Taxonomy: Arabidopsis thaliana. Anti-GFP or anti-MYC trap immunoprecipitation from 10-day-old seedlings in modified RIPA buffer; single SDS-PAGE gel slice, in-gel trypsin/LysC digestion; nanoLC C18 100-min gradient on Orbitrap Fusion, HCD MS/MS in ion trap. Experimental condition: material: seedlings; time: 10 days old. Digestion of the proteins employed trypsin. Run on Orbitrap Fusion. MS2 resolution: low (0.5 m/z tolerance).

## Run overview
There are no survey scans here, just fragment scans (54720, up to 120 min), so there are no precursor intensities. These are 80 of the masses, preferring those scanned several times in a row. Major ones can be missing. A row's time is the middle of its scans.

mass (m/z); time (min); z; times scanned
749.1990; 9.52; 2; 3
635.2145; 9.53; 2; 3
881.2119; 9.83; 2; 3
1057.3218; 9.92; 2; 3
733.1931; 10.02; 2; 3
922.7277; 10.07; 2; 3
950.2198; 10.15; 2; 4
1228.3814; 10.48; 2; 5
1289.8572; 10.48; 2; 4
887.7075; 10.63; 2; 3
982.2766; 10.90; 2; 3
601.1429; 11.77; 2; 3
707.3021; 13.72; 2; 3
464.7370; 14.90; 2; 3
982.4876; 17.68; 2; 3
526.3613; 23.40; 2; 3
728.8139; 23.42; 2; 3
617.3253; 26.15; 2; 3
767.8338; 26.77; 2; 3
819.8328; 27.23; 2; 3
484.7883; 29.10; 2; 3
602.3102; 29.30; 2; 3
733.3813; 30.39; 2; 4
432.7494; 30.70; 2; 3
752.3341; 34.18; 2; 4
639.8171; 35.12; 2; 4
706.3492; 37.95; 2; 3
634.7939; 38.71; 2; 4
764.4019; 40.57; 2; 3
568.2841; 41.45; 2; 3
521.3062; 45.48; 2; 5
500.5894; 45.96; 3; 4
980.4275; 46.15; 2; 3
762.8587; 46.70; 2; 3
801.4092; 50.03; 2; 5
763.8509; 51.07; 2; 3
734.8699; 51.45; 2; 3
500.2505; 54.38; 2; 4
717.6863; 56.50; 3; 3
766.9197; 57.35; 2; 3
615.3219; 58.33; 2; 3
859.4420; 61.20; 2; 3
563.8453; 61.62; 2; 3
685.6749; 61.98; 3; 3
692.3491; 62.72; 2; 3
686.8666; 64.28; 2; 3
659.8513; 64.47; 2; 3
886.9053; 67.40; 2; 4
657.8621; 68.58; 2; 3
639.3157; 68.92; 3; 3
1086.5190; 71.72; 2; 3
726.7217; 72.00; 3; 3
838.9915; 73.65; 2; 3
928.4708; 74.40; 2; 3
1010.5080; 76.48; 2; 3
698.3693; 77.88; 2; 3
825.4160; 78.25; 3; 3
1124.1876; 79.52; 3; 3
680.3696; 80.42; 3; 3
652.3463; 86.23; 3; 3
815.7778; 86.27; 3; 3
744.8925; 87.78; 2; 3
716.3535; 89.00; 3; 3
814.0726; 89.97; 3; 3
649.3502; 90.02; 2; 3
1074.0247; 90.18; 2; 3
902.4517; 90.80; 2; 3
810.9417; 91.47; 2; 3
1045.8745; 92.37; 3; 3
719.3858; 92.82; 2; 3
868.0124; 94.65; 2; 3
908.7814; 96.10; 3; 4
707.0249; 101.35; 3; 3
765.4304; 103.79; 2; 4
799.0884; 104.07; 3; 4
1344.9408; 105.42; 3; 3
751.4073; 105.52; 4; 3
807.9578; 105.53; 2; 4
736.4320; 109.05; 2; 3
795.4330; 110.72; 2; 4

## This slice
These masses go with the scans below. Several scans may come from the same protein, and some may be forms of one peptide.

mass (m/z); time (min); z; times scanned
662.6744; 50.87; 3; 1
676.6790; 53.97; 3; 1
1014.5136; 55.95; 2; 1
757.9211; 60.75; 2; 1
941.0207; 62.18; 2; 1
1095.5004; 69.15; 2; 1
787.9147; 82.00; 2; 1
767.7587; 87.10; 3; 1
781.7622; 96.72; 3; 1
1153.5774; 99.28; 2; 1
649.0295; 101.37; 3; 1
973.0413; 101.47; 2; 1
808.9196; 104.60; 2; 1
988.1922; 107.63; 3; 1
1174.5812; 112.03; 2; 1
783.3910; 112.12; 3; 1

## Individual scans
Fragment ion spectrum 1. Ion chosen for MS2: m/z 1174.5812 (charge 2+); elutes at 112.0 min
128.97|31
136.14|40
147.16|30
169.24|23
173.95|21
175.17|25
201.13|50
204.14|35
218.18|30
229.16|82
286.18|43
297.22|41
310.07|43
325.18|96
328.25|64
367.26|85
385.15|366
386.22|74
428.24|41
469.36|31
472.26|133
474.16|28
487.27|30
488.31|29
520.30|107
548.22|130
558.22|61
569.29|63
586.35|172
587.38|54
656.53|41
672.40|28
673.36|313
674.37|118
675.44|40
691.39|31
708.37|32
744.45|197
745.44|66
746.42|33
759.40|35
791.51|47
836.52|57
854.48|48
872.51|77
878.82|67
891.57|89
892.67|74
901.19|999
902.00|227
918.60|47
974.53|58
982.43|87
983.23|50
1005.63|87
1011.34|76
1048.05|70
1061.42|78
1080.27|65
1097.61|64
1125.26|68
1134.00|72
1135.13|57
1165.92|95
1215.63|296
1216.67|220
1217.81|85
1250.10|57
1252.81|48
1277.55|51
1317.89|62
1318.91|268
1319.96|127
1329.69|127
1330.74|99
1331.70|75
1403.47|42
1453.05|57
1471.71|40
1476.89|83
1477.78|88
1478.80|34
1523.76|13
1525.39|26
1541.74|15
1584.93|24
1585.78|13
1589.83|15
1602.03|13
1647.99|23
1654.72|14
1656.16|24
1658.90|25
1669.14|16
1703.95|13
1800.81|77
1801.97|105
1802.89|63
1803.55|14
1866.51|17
Fragment matches: imm. Y at 136.14, y1 at 147.16, y2 at 218.18, b2 at 229.16, b3-H2O at 310.07, b3 at 328.25, b4-H2O at 367.26, b4 at 385.15, b4+i at 386.22, a5 at 520.30, b5 at 548.22, y5-H2O at 558.22, y6 at 673.36, y7 at 744.45, y7+i at 745.44, b8 at 759.40, b9-H2O at 854.48, b9 at 872.51, y8 at 891.57, y17(2+) at 901.19, y18(2+) at 982.43, y9 at 1005.63, y21(2+) at 1125.26, precursor-H2O(2+) at 1165.92, y11 at 1215.63, y11+i at 1216.67, y12 at 1329.69, y12+i at 1330.74, y13 at 1476.89, y13+i at 1477.78, y14 at 1589.83, b16-NH3 at 1658.90
Suggested sequence: [Acetyl]-GEVGYPGGIFNPLNFAPTQEAK
Reliability: highly likely, 90%

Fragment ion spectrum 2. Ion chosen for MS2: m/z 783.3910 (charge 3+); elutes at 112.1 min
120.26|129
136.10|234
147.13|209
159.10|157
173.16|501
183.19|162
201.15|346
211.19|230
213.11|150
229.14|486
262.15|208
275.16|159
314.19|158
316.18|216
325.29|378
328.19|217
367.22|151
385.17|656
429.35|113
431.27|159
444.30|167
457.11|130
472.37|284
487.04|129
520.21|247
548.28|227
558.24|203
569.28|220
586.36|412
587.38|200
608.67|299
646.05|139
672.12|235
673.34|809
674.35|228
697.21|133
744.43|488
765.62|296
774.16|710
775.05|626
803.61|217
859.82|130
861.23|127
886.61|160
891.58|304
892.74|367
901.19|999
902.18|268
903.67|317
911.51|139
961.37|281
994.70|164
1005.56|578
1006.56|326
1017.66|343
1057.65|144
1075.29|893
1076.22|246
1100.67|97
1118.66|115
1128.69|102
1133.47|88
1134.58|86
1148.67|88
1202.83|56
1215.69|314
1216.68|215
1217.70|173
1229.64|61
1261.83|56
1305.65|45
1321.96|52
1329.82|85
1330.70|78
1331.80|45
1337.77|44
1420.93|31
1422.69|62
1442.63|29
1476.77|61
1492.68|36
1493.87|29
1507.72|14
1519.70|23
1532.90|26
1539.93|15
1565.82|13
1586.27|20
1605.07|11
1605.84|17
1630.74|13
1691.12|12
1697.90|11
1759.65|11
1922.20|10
Same neutral mass as scan 1, at another charge and at about the same time. Recurring here: scan 1's y6, y7, y8, y9, y11, y12, y13 and y17(2+).
Fragment matches: imm. F at 120.26, imm. Y at 136.10, y1 at 147.13, a2 at 201.15, b2-H2O at 211.19, b2 at 229.14, b3 at 328.19, b4-H2O at 367.22, b4 at 385.17, b5 at 548.28, y5-H2O or b11-H2O(2+) at 558.24, y11(2+) at 608.67, y6 at 673.34, y6+i at 674.35, y7 at 744.43, y8 at 891.58, y17(2+) at 901.19, y9 at 1005.56, y9+i at 1006.56, y10-H2O at 1100.67, y10 at 1118.66, b11 at 1133.47, y11 at 1215.69, y11+i at 1216.68, y12 at 1329.82, y12+i at 1330.70, y13 at 1476.77
Suggested sequence: [Acetyl]-GEVGYPGGIFNPLNFAPTQEAK
Reliability: highly likely, 85%

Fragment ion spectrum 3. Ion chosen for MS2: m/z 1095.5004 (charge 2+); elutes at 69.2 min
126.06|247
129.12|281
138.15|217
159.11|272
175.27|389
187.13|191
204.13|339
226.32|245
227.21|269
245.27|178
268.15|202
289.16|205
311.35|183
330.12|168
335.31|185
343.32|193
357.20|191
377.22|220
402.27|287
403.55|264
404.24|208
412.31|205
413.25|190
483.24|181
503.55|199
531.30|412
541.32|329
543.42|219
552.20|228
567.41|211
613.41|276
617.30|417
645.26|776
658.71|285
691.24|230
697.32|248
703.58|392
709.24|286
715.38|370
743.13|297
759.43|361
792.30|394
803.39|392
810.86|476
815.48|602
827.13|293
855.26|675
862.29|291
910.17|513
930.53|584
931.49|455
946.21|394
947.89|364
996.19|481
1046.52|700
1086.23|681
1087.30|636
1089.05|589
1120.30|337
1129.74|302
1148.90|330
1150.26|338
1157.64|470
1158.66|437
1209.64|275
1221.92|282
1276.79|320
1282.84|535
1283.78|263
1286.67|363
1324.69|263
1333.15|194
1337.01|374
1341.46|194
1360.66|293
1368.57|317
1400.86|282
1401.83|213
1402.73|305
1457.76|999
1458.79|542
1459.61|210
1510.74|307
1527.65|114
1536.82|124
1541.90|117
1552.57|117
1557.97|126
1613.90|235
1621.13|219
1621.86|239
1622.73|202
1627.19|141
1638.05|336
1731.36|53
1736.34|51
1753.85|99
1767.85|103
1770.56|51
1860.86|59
Fragment matches: y1 at 175.27, y2 at 289.16, y3 at 402.27, b4-H2O at 404.24, y4 at 531.30, a5 at 541.32, b5-NH3 at 552.20, y5 at 645.26, b6-NH3 at 715.38, y14(2+) at 810.86, y7 at 815.48, y8 at 930.53, precursor-H2O(2+) at 1086.23, y10 at 1157.64, y11 at 1286.67, y12 at 1400.86, y12+i at 1401.83, y13 at 1457.76, y13+i at 1458.79, b14-NH3 at 1527.65, y15 at 1767.85
Suggested sequence: GNSYFYGNENIDGLNELNR isolated at M+1
Reliability: almost certain, 99%

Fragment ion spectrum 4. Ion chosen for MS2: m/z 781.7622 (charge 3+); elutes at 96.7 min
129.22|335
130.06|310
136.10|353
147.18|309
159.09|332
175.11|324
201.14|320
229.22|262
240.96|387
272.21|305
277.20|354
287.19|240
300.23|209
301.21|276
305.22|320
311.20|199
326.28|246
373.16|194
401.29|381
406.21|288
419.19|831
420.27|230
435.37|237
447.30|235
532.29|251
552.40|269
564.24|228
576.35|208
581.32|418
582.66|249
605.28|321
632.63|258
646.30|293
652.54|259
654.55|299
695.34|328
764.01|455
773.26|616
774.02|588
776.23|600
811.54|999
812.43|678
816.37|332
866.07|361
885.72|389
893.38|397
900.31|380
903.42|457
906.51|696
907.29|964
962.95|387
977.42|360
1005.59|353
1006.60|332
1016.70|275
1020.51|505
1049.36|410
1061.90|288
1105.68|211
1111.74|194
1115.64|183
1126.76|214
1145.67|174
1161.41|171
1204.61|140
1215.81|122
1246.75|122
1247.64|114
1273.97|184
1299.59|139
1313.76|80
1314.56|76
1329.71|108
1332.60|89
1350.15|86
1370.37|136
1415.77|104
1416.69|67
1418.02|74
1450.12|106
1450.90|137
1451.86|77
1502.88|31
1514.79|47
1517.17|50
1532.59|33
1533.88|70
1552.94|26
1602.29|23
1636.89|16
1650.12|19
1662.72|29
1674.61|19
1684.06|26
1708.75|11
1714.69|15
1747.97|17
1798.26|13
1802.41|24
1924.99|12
Fragment matches: y1-H2O at 129.22, y1 at 147.18, a2 at 277.20, b2-H2O at 287.19, b2 at 305.22, y7(2+) at 406.21, b3 at 419.19, b3+i at 420.27, b4 at 532.29, y10(2+) at 564.24, y7 at 811.54, y7+i at 812.43, y16(2+) at 906.51, y17(2+) at 962.95, y18(2+) at 1020.51, y10 at 1126.76, b12-H2O at 1415.77, b13-H2O at 1514.79, b13 at 1532.59, y17 at 1924.99
Suggested sequence: [Acetyl]-DFNLPQHPLIESVPNLQVIK
Reliability: highly likely, 85%

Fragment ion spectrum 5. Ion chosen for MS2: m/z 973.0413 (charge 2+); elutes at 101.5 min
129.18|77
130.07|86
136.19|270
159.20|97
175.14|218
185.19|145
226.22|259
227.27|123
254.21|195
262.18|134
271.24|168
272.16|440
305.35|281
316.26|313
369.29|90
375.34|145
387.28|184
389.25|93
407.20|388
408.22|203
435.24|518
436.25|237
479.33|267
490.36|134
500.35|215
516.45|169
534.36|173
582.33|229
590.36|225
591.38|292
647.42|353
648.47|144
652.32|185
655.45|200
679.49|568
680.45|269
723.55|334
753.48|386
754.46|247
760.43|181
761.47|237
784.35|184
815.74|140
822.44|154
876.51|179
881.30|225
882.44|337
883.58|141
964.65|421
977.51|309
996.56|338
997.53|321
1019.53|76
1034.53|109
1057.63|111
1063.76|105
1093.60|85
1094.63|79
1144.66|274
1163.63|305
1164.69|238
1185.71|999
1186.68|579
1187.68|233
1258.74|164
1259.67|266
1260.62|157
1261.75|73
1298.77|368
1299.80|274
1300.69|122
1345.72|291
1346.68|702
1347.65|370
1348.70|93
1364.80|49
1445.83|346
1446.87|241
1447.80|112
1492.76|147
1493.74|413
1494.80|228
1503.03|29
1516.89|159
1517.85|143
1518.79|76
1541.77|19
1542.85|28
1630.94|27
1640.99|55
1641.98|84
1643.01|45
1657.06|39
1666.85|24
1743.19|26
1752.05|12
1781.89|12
Fragment matches: y1-H2O at 129.18, y1-NH3 at 130.07, b2 at 185.19, y3 at 305.35, b3 at 316.26, y4-NH3 at 387.28, b5 at 500.35, b6 at 647.42, b6+i at 648.47, y6 at 655.45, y13(2+) at 723.55, b7 at 760.43, y15(2+) at 815.74, y16(2+) at 881.30, y8 at 882.44, y8+i at 883.58, b10 at 1063.76, b11-H2O at 1144.66, y11 at 1185.71, y11+i at 1186.68, y12 at 1298.77, y12+i at 1299.80, y13 at 1445.83, y13+i at 1446.87, y14 at 1516.89, y14+i at 1517.85, b14 at 1541.77, b15 at 1640.99, y16-H2O at 1743.19, b17-NH3 at 1781.89
Suggested sequence: LAMLAFLGFVVQHNVTGK
Reliability: almost certain, 99%

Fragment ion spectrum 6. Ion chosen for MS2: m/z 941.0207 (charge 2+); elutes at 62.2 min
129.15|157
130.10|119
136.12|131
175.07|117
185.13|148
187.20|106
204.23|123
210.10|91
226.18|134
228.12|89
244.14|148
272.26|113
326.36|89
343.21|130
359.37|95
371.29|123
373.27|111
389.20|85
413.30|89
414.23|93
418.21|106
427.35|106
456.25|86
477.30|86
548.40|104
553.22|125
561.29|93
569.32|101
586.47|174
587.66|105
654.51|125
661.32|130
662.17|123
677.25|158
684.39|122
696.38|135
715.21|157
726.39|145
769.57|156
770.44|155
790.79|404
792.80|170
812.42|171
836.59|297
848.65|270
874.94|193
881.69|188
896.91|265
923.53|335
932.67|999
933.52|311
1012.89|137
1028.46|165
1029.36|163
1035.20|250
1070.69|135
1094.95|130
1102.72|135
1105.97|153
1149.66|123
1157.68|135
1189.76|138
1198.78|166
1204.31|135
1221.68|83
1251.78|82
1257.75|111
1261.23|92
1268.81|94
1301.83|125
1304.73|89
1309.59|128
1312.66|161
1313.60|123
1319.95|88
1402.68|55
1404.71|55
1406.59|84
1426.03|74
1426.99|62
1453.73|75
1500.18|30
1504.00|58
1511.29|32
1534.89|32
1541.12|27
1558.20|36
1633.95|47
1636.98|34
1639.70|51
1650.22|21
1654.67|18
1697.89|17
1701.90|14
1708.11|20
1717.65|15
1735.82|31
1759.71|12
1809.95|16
Fragment matches: y1 at 175.07, b2 at 185.13, b4 at 343.21, y3 at 371.29, b5 at 456.25, b6 at 569.32, y5 at 586.47, y6-H2O at 696.38, b11-H2O at 1149.66, y10 at 1198.78, y11 at 1312.66, y11+i at 1313.60, y16 at 1809.95
Suggested sequence: AIGTLLNSHFLQQSPVR
Reliability: almost certain, 99%

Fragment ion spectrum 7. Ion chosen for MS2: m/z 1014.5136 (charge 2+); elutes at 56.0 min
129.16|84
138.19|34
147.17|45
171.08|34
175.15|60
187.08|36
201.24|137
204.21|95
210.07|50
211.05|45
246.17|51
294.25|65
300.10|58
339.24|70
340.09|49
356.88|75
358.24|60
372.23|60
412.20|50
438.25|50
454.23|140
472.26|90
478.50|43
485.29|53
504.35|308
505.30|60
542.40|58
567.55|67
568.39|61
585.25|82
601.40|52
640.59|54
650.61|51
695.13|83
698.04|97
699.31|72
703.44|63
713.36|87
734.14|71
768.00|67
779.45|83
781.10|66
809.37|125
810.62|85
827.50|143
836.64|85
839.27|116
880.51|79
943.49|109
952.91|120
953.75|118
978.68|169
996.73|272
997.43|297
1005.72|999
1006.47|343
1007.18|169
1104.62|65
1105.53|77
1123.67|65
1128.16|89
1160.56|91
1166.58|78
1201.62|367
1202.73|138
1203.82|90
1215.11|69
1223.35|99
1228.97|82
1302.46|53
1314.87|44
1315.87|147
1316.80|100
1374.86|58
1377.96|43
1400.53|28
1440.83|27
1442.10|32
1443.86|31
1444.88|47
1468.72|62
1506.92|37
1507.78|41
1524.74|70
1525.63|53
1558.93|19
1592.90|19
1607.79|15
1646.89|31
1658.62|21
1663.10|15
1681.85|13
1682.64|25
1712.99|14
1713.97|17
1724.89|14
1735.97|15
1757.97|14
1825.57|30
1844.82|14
Fragment matches: y1-H2O at 129.16, y1 at 147.17, a1 at 201.24, y2 at 294.25, b2-H2O at 339.24, b3-H2O at 454.23, b3 at 472.26, y4 at 504.35, y4+i at 505.30, b4 at 585.25, b5 at 713.36, b6-H2O at 809.37, b6 at 827.50, y15(2+) at 836.64, y8-NH3 at 943.49, precursor-H2O(2+) at 1005.72, y10 at 1104.62, y11 at 1201.62, y11+i at 1202.73, y12 at 1315.87, y12+i at 1316.80, y13 at 1443.86, b13-NH3 at 1507.78, b13 at 1524.74, b13+i at 1525.63
Suggested sequence: [Acetyl]-WQDIKNPGSVNQDPIFK
Reliability: highly likely, 85%

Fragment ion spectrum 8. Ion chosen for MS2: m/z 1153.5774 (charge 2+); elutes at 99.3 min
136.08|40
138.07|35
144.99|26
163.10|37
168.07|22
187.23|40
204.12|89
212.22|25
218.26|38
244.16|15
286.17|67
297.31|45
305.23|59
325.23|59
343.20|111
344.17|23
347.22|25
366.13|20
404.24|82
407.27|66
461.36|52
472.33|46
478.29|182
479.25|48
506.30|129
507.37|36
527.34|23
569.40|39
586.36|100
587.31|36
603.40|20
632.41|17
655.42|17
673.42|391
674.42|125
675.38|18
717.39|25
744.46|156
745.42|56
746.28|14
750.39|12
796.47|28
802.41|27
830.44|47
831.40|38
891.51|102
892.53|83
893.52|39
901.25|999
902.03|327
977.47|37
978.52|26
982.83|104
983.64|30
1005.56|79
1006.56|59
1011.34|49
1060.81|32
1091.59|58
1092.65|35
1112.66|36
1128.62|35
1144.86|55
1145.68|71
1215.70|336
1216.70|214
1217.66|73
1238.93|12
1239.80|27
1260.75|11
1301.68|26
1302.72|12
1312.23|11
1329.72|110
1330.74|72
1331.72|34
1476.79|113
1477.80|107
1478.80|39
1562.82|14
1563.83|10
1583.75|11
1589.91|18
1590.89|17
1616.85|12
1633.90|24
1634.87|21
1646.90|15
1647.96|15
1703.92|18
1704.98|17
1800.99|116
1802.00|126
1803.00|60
Compared with scan 1, this peptide measures about 42.01 Da lighter. Recurring here: scan 1's y7, y8, y9, y11, y12, y13, y17(2+) and y18(2+). Shifted by that mass: that scan's b2 to 187.23, b3 to 286.17, b4 to 343.20, b5 to 506.30, b8 to 717.39.
Fragment matches: imm. Y at 136.08, b2 at 187.23, y2 at 218.26, b3 at 286.17, b4-H2O at 325.23, b4 at 343.20, y3 at 347.22, a5 at 478.29, b5 at 506.30, b5+i at 507.37, y6-H2O at 655.42, y6 at 673.42, y6+i at 674.42, b8 at 717.39, y7 at 744.46, y7+i at 745.42, a9 at 802.41, b9 at 830.44, y8 at 891.51, y17(2+) at 901.25, b10 at 977.47, b10+i at 978.52, y18(2+) at 982.83, y9 at 1005.56, y9+i at 1006.56, y20(2+) at 1060.81, b11 at 1091.59, b11+i at 1092.65, y11 at 1215.70, y11+i at 1216.70, b13 at 1301.68, b13+i at 1302.72, y12 at 1329.72, y12+i at 1330.74, y13 at 1476.79, y13+i at 1477.80, b15 at 1562.82, b15+i at 1563.83, b16-NH3 at 1616.85, b16 at 1633.90, b16+i at 1634.87, y17 at 1800.99, y17+i at 1802.00
Suggested sequence: GEVGYPGGIFNPLNFAPTQEAK
Reliability: almost certain, 99%

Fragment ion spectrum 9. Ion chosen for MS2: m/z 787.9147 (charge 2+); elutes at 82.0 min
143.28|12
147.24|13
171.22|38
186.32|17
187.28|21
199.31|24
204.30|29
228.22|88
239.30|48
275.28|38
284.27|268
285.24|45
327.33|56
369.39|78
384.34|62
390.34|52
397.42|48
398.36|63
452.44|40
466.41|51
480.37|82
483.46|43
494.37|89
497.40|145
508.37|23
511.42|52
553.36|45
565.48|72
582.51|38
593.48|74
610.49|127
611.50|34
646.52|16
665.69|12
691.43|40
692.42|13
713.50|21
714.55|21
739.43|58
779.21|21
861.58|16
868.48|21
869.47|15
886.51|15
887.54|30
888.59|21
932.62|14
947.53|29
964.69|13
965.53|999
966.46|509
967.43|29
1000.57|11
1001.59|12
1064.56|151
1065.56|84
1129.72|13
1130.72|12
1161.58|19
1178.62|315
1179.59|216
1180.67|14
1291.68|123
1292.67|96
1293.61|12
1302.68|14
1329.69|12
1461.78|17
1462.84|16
Fragment matches: y1 at 147.24, b2 at 171.22, y2-NH3 at 187.28, y2 at 204.30, y3 at 275.28, b3 at 284.27, a4 at 369.39, y4 at 390.34, b4 at 397.42, b5-NH3 at 494.37, b5 at 511.42, y5 at 553.36, a6 at 582.51, b6-NH3 at 593.48, b6 at 610.49, b6+i at 611.50, y6 at 739.43, precursor-H2O(2+) at 779.21, y7 at 868.48, y7+i at 869.47, y8-H2O at 947.53, y8 at 965.53, y8+i at 966.46, y9 at 1064.56, y9+i at 1065.56, y10 at 1178.62, y10+i at 1179.59, y11 at 1291.68, y11+i at 1292.67
Suggested sequence: IGIINVPEWYDAGK
Reliability: almost certain, 99%

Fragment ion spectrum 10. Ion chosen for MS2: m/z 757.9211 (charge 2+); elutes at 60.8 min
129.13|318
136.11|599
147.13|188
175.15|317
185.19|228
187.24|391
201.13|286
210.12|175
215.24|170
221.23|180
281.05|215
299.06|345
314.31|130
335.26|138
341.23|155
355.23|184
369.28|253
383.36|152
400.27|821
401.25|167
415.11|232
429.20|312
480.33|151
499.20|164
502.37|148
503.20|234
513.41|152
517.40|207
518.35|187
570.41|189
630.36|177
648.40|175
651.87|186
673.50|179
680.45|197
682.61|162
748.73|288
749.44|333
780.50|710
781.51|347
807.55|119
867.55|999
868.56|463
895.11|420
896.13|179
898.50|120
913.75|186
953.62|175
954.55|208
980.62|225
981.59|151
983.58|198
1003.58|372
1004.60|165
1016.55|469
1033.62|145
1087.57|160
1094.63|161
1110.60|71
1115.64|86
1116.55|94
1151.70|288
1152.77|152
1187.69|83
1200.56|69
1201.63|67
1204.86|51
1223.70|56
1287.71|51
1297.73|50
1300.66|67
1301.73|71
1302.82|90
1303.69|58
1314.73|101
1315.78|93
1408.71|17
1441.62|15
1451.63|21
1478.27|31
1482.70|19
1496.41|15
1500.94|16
Fragment matches: imm. Y at 136.11, y1 at 175.15, b2 at 201.13, y3 at 400.27, y3+i at 401.25, y4 at 513.41, b5-H2O at 517.40, y5 at 570.41, b6-H2O at 630.36, b6 at 648.40, y7 at 780.50, y7+i at 781.51, y8 at 867.55, y8+i at 868.56, y9 at 980.62, y9+i at 981.59, y10 at 1094.63, b11 at 1115.64, y11 at 1151.70, y11+i at 1152.77, y12-NH3 at 1297.73, y12 at 1314.73, y12+i at 1315.78
Suggested sequence: VTYGNISPLGIPQR
Reliability: almost certain, 99%

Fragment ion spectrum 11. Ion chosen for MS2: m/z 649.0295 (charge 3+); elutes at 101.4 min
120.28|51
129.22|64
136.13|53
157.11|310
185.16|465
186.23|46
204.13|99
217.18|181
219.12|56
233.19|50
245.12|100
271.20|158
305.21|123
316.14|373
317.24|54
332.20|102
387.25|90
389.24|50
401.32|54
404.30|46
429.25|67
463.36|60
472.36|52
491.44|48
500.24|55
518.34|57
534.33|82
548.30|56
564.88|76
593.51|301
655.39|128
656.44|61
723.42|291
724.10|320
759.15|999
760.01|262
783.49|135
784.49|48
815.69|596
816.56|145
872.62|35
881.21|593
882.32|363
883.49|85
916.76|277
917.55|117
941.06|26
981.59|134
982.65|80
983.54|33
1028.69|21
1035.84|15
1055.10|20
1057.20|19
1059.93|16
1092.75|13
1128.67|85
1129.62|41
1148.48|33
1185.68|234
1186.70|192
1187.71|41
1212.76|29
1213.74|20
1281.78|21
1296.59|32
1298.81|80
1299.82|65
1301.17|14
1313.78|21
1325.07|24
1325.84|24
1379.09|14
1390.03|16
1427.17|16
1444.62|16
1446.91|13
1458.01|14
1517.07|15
The same neutral mass as scan 5, in a different charge state and at about the same time. The peaks in common include scan 5's b3, y3, y6, y11, y12, y13(2+), y15(2+) and y16(2+).
Fragment matches: y1-H2O at 129.22, a2 at 157.11, b2 at 185.16, y2 at 204.13, y3 at 305.21, b3 at 316.14, y4-NH3 at 387.25, a4 at 401.32, y4 at 404.30, b4 at 429.25, a5 at 472.36, y9(2+) at 491.44, y5 at 518.34, y10(2+) at 564.88, y11(2+) at 593.51, y6 at 655.39, y6+i at 656.44, y13(2+) at 723.42, y14(2+) at 759.15, y7 at 783.49, y7+i at 784.49, y15(2+) at 815.69, y16(2+) at 881.21, y17(2+) at 916.76, y9 at 981.59, y9+i at 982.65, y10 at 1128.67, y10+i at 1129.62, y11 at 1185.68, y11+i at 1186.70, y12-NH3 at 1281.78, y12 at 1298.81, y12+i at 1299.82
Suggested sequence: LAMLAFLGFVVQHNVTGK
Reliability: almost certain, 99%

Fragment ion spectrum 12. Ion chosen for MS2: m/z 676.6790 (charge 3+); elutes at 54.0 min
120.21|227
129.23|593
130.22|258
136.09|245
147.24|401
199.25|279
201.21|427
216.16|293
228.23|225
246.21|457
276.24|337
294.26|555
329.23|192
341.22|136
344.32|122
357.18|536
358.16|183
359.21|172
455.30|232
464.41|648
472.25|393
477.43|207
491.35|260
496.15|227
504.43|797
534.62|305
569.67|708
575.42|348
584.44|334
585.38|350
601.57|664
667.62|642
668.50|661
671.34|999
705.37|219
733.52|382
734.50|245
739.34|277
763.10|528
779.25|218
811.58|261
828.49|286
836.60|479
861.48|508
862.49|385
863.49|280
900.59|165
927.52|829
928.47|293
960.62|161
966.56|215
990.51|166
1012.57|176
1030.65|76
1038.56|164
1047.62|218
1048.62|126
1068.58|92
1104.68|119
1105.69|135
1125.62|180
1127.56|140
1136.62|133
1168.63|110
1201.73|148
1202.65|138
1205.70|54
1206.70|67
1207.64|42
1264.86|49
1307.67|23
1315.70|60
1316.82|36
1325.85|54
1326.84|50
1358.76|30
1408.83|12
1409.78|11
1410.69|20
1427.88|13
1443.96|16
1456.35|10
The same neutral mass as scan 7, in a different charge state, but 2 min earlier. Shared peaks include that scan's y1, y2, y4, y10, y11, y12, y13 and y15(2+).
Fragment matches: imm. F at 120.21, y1-H2O at 129.23, y1 at 147.24, a1 at 201.21, y2-H2O at 276.24, y2 at 294.26, a2 at 329.23, b2 at 357.18, b2+i at 358.16, b3-NH3 at 455.30, b3 at 472.25, b8(2+) at 491.35, y4 at 504.43, b9(2+) at 534.62, b10-H2O(2+) at 575.42, b10(2+) at 584.44, b4 at 585.38, y11(2+) at 601.57, b12(2+) at 705.37, b13(2+) at 763.10, y14(2+) at 779.25, b14(2+) at 811.58, y15(2+) at 836.60, y7 at 861.48, y16(2+) at 900.59, y8 at 960.62, y9-NH3 at 1030.65, y9 at 1047.62, y9+i at 1048.62, b9 at 1068.58, y10 at 1104.68, y11 at 1201.73, y11+i at 1202.65, y12 at 1315.70, y12+i at 1316.82, b12 at 1409.78, y13 at 1443.96
Suggested sequence: [Acetyl]-WQDIKNPGSVNQDPIFK
Reliability: highly likely, 90%

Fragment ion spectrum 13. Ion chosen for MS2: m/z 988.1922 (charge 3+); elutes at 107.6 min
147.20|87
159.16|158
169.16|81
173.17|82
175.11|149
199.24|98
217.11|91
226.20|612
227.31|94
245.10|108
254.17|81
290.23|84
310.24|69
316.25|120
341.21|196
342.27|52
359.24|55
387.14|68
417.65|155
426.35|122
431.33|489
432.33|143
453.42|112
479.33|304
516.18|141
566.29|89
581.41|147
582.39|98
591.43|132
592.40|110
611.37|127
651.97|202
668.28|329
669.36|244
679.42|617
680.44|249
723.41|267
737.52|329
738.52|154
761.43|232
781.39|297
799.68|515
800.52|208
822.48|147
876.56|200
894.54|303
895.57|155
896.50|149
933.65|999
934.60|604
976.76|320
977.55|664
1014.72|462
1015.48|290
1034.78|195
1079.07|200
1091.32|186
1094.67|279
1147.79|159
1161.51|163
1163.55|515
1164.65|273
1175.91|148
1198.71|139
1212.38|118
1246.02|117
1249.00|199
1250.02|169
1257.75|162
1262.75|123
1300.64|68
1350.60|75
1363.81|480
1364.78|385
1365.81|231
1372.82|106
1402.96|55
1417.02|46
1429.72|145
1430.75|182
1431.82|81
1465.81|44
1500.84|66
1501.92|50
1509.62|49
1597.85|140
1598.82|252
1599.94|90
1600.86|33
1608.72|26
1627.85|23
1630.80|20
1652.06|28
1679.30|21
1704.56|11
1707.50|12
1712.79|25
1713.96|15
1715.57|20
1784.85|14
Fragment matches: y1 at 147.20, imm. W at 159.16, a2 at 199.24, y2 at 310.24, b4-NH3 at 453.42, y3-NH3 at 479.33, b10(2+) at 516.18, y4 at 611.37, y5 at 668.28, b7 at 737.52, b7+i at 738.52, y6 at 781.39, y14(2+) at 799.68, y7-H2O at 876.56, y7 at 894.54, y7+i at 895.57, b9 at 933.65, b9+i at 934.60, y18(2+) at 1014.72, y9 at 1094.67, b23(2+) at 1175.91, y10 at 1257.75, b13 at 1363.81, b13+i at 1364.78, y11 at 1372.82, y12 at 1429.72, y13 at 1500.84, y13+i at 1501.92, y14 at 1597.85, y15 at 1712.79, y15+i at 1713.96
Suggested sequence: ILSRPGIPVPFADPAGDYTVLIGDWYK isolated at M+2
Reliability: almost certain, 99%

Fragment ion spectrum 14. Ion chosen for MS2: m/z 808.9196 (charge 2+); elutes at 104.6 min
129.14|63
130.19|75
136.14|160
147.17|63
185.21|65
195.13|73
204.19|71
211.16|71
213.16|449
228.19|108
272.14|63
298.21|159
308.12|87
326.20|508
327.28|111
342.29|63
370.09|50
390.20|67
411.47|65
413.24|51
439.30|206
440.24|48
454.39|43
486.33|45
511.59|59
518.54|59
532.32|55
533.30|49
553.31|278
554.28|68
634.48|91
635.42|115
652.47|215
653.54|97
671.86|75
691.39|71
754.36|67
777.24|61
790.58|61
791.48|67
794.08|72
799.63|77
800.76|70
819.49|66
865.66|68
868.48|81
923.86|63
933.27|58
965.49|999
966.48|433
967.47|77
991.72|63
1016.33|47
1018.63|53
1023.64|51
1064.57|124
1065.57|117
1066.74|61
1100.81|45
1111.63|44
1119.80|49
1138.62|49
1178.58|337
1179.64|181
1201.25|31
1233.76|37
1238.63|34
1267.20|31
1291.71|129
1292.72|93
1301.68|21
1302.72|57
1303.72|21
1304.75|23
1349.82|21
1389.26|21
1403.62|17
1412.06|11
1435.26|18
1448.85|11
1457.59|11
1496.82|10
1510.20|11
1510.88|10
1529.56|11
Compared with scan 9, the neutral mass is about 42.01 Da heavier. Recurring here: that scan's y1, y2, y4, y7, y8, y10 and y11. Moved by the same mass: that scan's b2 to 213.16, b3 to 326.20, b4 to 439.30, b6 to 652.47.
Fragment matches: y1-H2O at 129.14, y1-NH3 at 130.19, imm. Y at 136.14, y1 at 147.17, a2 at 185.21, b2-H2O at 195.13, y2 at 204.19, b2 at 213.16, a3 at 298.21, b3-H2O at 308.12, b3 at 326.20, y4 at 390.20, a4 at 411.47, b4 at 439.30, b4+i at 440.24, y5 or b5 at 553.31, b6-H2O at 634.48, b6-NH3 at 635.42, b6 at 652.47, b6+i at 653.54, y7 at 868.48, y8 at 965.49, y8+i at 966.48, y9 or b9 at 1064.57, y10 at 1178.58, y10+i at 1179.64, y11 at 1291.71, y11+i at 1292.72
Suggested sequence: [Acetyl]-IGIINVPEWYDAGK
Reliability: more likely than not, 75%

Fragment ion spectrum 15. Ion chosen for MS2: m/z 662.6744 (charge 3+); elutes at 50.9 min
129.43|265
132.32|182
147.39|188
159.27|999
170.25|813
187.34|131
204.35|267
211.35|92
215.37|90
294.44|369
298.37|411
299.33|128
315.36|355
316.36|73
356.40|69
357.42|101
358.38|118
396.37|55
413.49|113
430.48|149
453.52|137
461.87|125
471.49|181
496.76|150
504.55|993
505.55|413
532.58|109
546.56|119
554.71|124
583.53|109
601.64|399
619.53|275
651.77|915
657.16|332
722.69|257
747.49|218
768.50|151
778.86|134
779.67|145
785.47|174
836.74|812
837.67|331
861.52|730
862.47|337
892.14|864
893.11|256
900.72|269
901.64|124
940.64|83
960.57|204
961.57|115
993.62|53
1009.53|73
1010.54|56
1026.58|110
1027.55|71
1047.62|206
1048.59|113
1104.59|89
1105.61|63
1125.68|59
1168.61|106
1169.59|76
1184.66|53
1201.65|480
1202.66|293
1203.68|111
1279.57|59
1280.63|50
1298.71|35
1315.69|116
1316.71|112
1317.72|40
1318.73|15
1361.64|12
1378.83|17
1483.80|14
Compared with scan 7, the neutral mass is about 42.01 Da lighter. The peaks in common include scan 7's y1, y2, y4, y10, y11, y12 and y15(2+). Shifted by that mass: scan 7's b3 to 430.48, b6 to 785.47.
Fragment matches: y1 at 147.39, imm. W at 159.27, y3(2+) at 204.35, y2 at 294.44, b2 at 315.36, b3 at 430.48, y4 at 504.55, y4+i at 505.55, y11(2+) at 601.64, y5 at 619.53, precursor-H2O(3+) at 657.16, y13(2+) at 722.69, y6 at 747.49, b6-NH3 at 768.50, y14(2+) at 778.86, b6 at 785.47, y15(2+) at 836.74, y7 at 861.52, y7+i at 862.47, y16(2+) at 900.72, y8 at 960.57, y8+i at 961.57, b9-NH3 at 1009.53, b9-NH3+i at 1010.54, b9 at 1026.58, b9+i at 1027.55, y9 at 1047.62, y9+i at 1048.59, y10 at 1104.59, y10+i at 1105.61, b10 at 1125.68, y11-NH3 at 1184.66, y11 at 1201.65, y11+i at 1202.66, y12-NH3 at 1298.71, y12 at 1315.69, y12+i at 1316.71
Suggested sequence: WQDIKNPGSVNQDPIFK
Reliability: almost certain, 99%

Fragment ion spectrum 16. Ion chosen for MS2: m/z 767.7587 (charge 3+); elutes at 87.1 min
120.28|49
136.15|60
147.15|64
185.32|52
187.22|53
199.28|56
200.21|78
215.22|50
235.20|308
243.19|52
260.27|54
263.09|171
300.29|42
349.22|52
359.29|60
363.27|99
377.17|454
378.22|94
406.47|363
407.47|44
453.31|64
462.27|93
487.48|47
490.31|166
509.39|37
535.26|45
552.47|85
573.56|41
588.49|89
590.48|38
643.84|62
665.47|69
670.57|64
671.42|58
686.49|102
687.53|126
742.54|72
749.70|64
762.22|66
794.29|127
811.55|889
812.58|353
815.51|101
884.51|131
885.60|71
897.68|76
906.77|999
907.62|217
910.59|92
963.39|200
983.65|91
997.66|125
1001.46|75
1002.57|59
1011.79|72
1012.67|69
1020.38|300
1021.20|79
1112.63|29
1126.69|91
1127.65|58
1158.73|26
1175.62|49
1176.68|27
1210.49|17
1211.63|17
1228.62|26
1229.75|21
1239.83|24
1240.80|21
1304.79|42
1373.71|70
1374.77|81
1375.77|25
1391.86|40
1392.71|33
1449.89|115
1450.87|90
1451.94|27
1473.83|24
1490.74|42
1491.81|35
Against scan 4, the neutral mass is about 42.01 Da lighter. Shared peaks include scan 4's y1, y7, y7(2+), y10, y16(2+), y17(2+) and y18(2+). Shifted by that mass: that scan's b2 to 263.09, b3 to 377.17, b4 to 490.31, b13 to 1490.74.
Fragment matches: y1 at 147.15, a2 at 235.20, y2-NH3 at 243.19, y2 at 260.27, b2 at 263.09, a3 at 349.22, y3 at 359.29, b3 at 377.17, b3+i at 378.22, y7(2+) at 406.47, a4 at 462.27, y4 at 487.48, b4 at 490.31, b10(2+) at 588.49, b11-H2O(2+) at 643.84, b12-H2O(2+) at 687.53, y14(2+) or b14(2+) at 794.29, y7 at 811.55, y7+i at 812.58, y16(2+) at 906.77, y8 at 910.59, y17(2+) at 963.39, y9 at 997.66, y18(2+) at 1020.38, y10 at 1126.69, y10+i at 1127.65, b10 at 1175.62, b10+i at 1176.68, y11 at 1239.83, y11+i at 1240.80, b11 at 1304.79, b12-H2O at 1373.71, b12 at 1391.86, b12+i at 1392.71, y13 at 1449.89, y13+i at 1450.87, b13 at 1490.74, b13+i at 1491.81
Suggested sequence: DFNLPQHPLIESVPNLQVIK
Reliability: almost certain, 99%

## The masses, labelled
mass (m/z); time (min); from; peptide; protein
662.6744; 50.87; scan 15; WQDIKNPGSVNQDPIFK; LHCA4
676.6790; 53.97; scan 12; [Acetyl]-WQDIKNPGSVNQDPIFK; LHCA4
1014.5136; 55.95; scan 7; [Acetyl]-WQDIKNPGSVNQDPIFK; LHCA4
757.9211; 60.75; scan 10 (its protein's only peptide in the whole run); VTYGNISPLGIPQR; SKS9 (rests on one peptide)
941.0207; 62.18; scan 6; AIGTLLNSHFLQQSPVR; AGD4
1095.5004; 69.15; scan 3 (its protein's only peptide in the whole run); GNSYFYGNENIDGLNELNR isolated at M+1; ECT4 (rests on one peptide)
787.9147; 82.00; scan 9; IGIINVPEWYDAGK; LHCA4
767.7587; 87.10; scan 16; DFNLPQHPLIESVPNLQVIK; RPS10B
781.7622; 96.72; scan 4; [Acetyl]-DFNLPQHPLIESVPNLQVIK; RPS10B
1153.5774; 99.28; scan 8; GEVGYPGGIFNPLNFAPTQEAK; LHCA4
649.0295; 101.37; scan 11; LAMLAFLGFVVQHNVTGK; LHCA4
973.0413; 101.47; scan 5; LAMLAFLGFVVQHNVTGK; LHCA4
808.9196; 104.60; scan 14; [Acetyl]-IGIINVPEWYDAGK (uncertain); LHCA4, if the peptide is right
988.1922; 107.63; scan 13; ILSRPGIPVPFADPAGDYTVLIGDWYK isolated at M+2; SKS6 (A0A178W7S3)
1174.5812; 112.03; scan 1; [Acetyl]-GEVGYPGGIFNPLNFAPTQEAK; LHCA4
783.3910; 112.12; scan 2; [Acetyl]-GEVGYPGGIFNPLNFAPTQEAK; LHCA4

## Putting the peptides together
- Scans 1, 2, 5, 7, 8, 9, 11, 12 and 15: 4 peptides of Chlorophyll a-b binding protein 4, chloroplastic (LHCA4, P27521). These scans cover residues 119-132, 158-174, 181-202 and 211-228 of its 251 residues. Scan 14 may belong here too.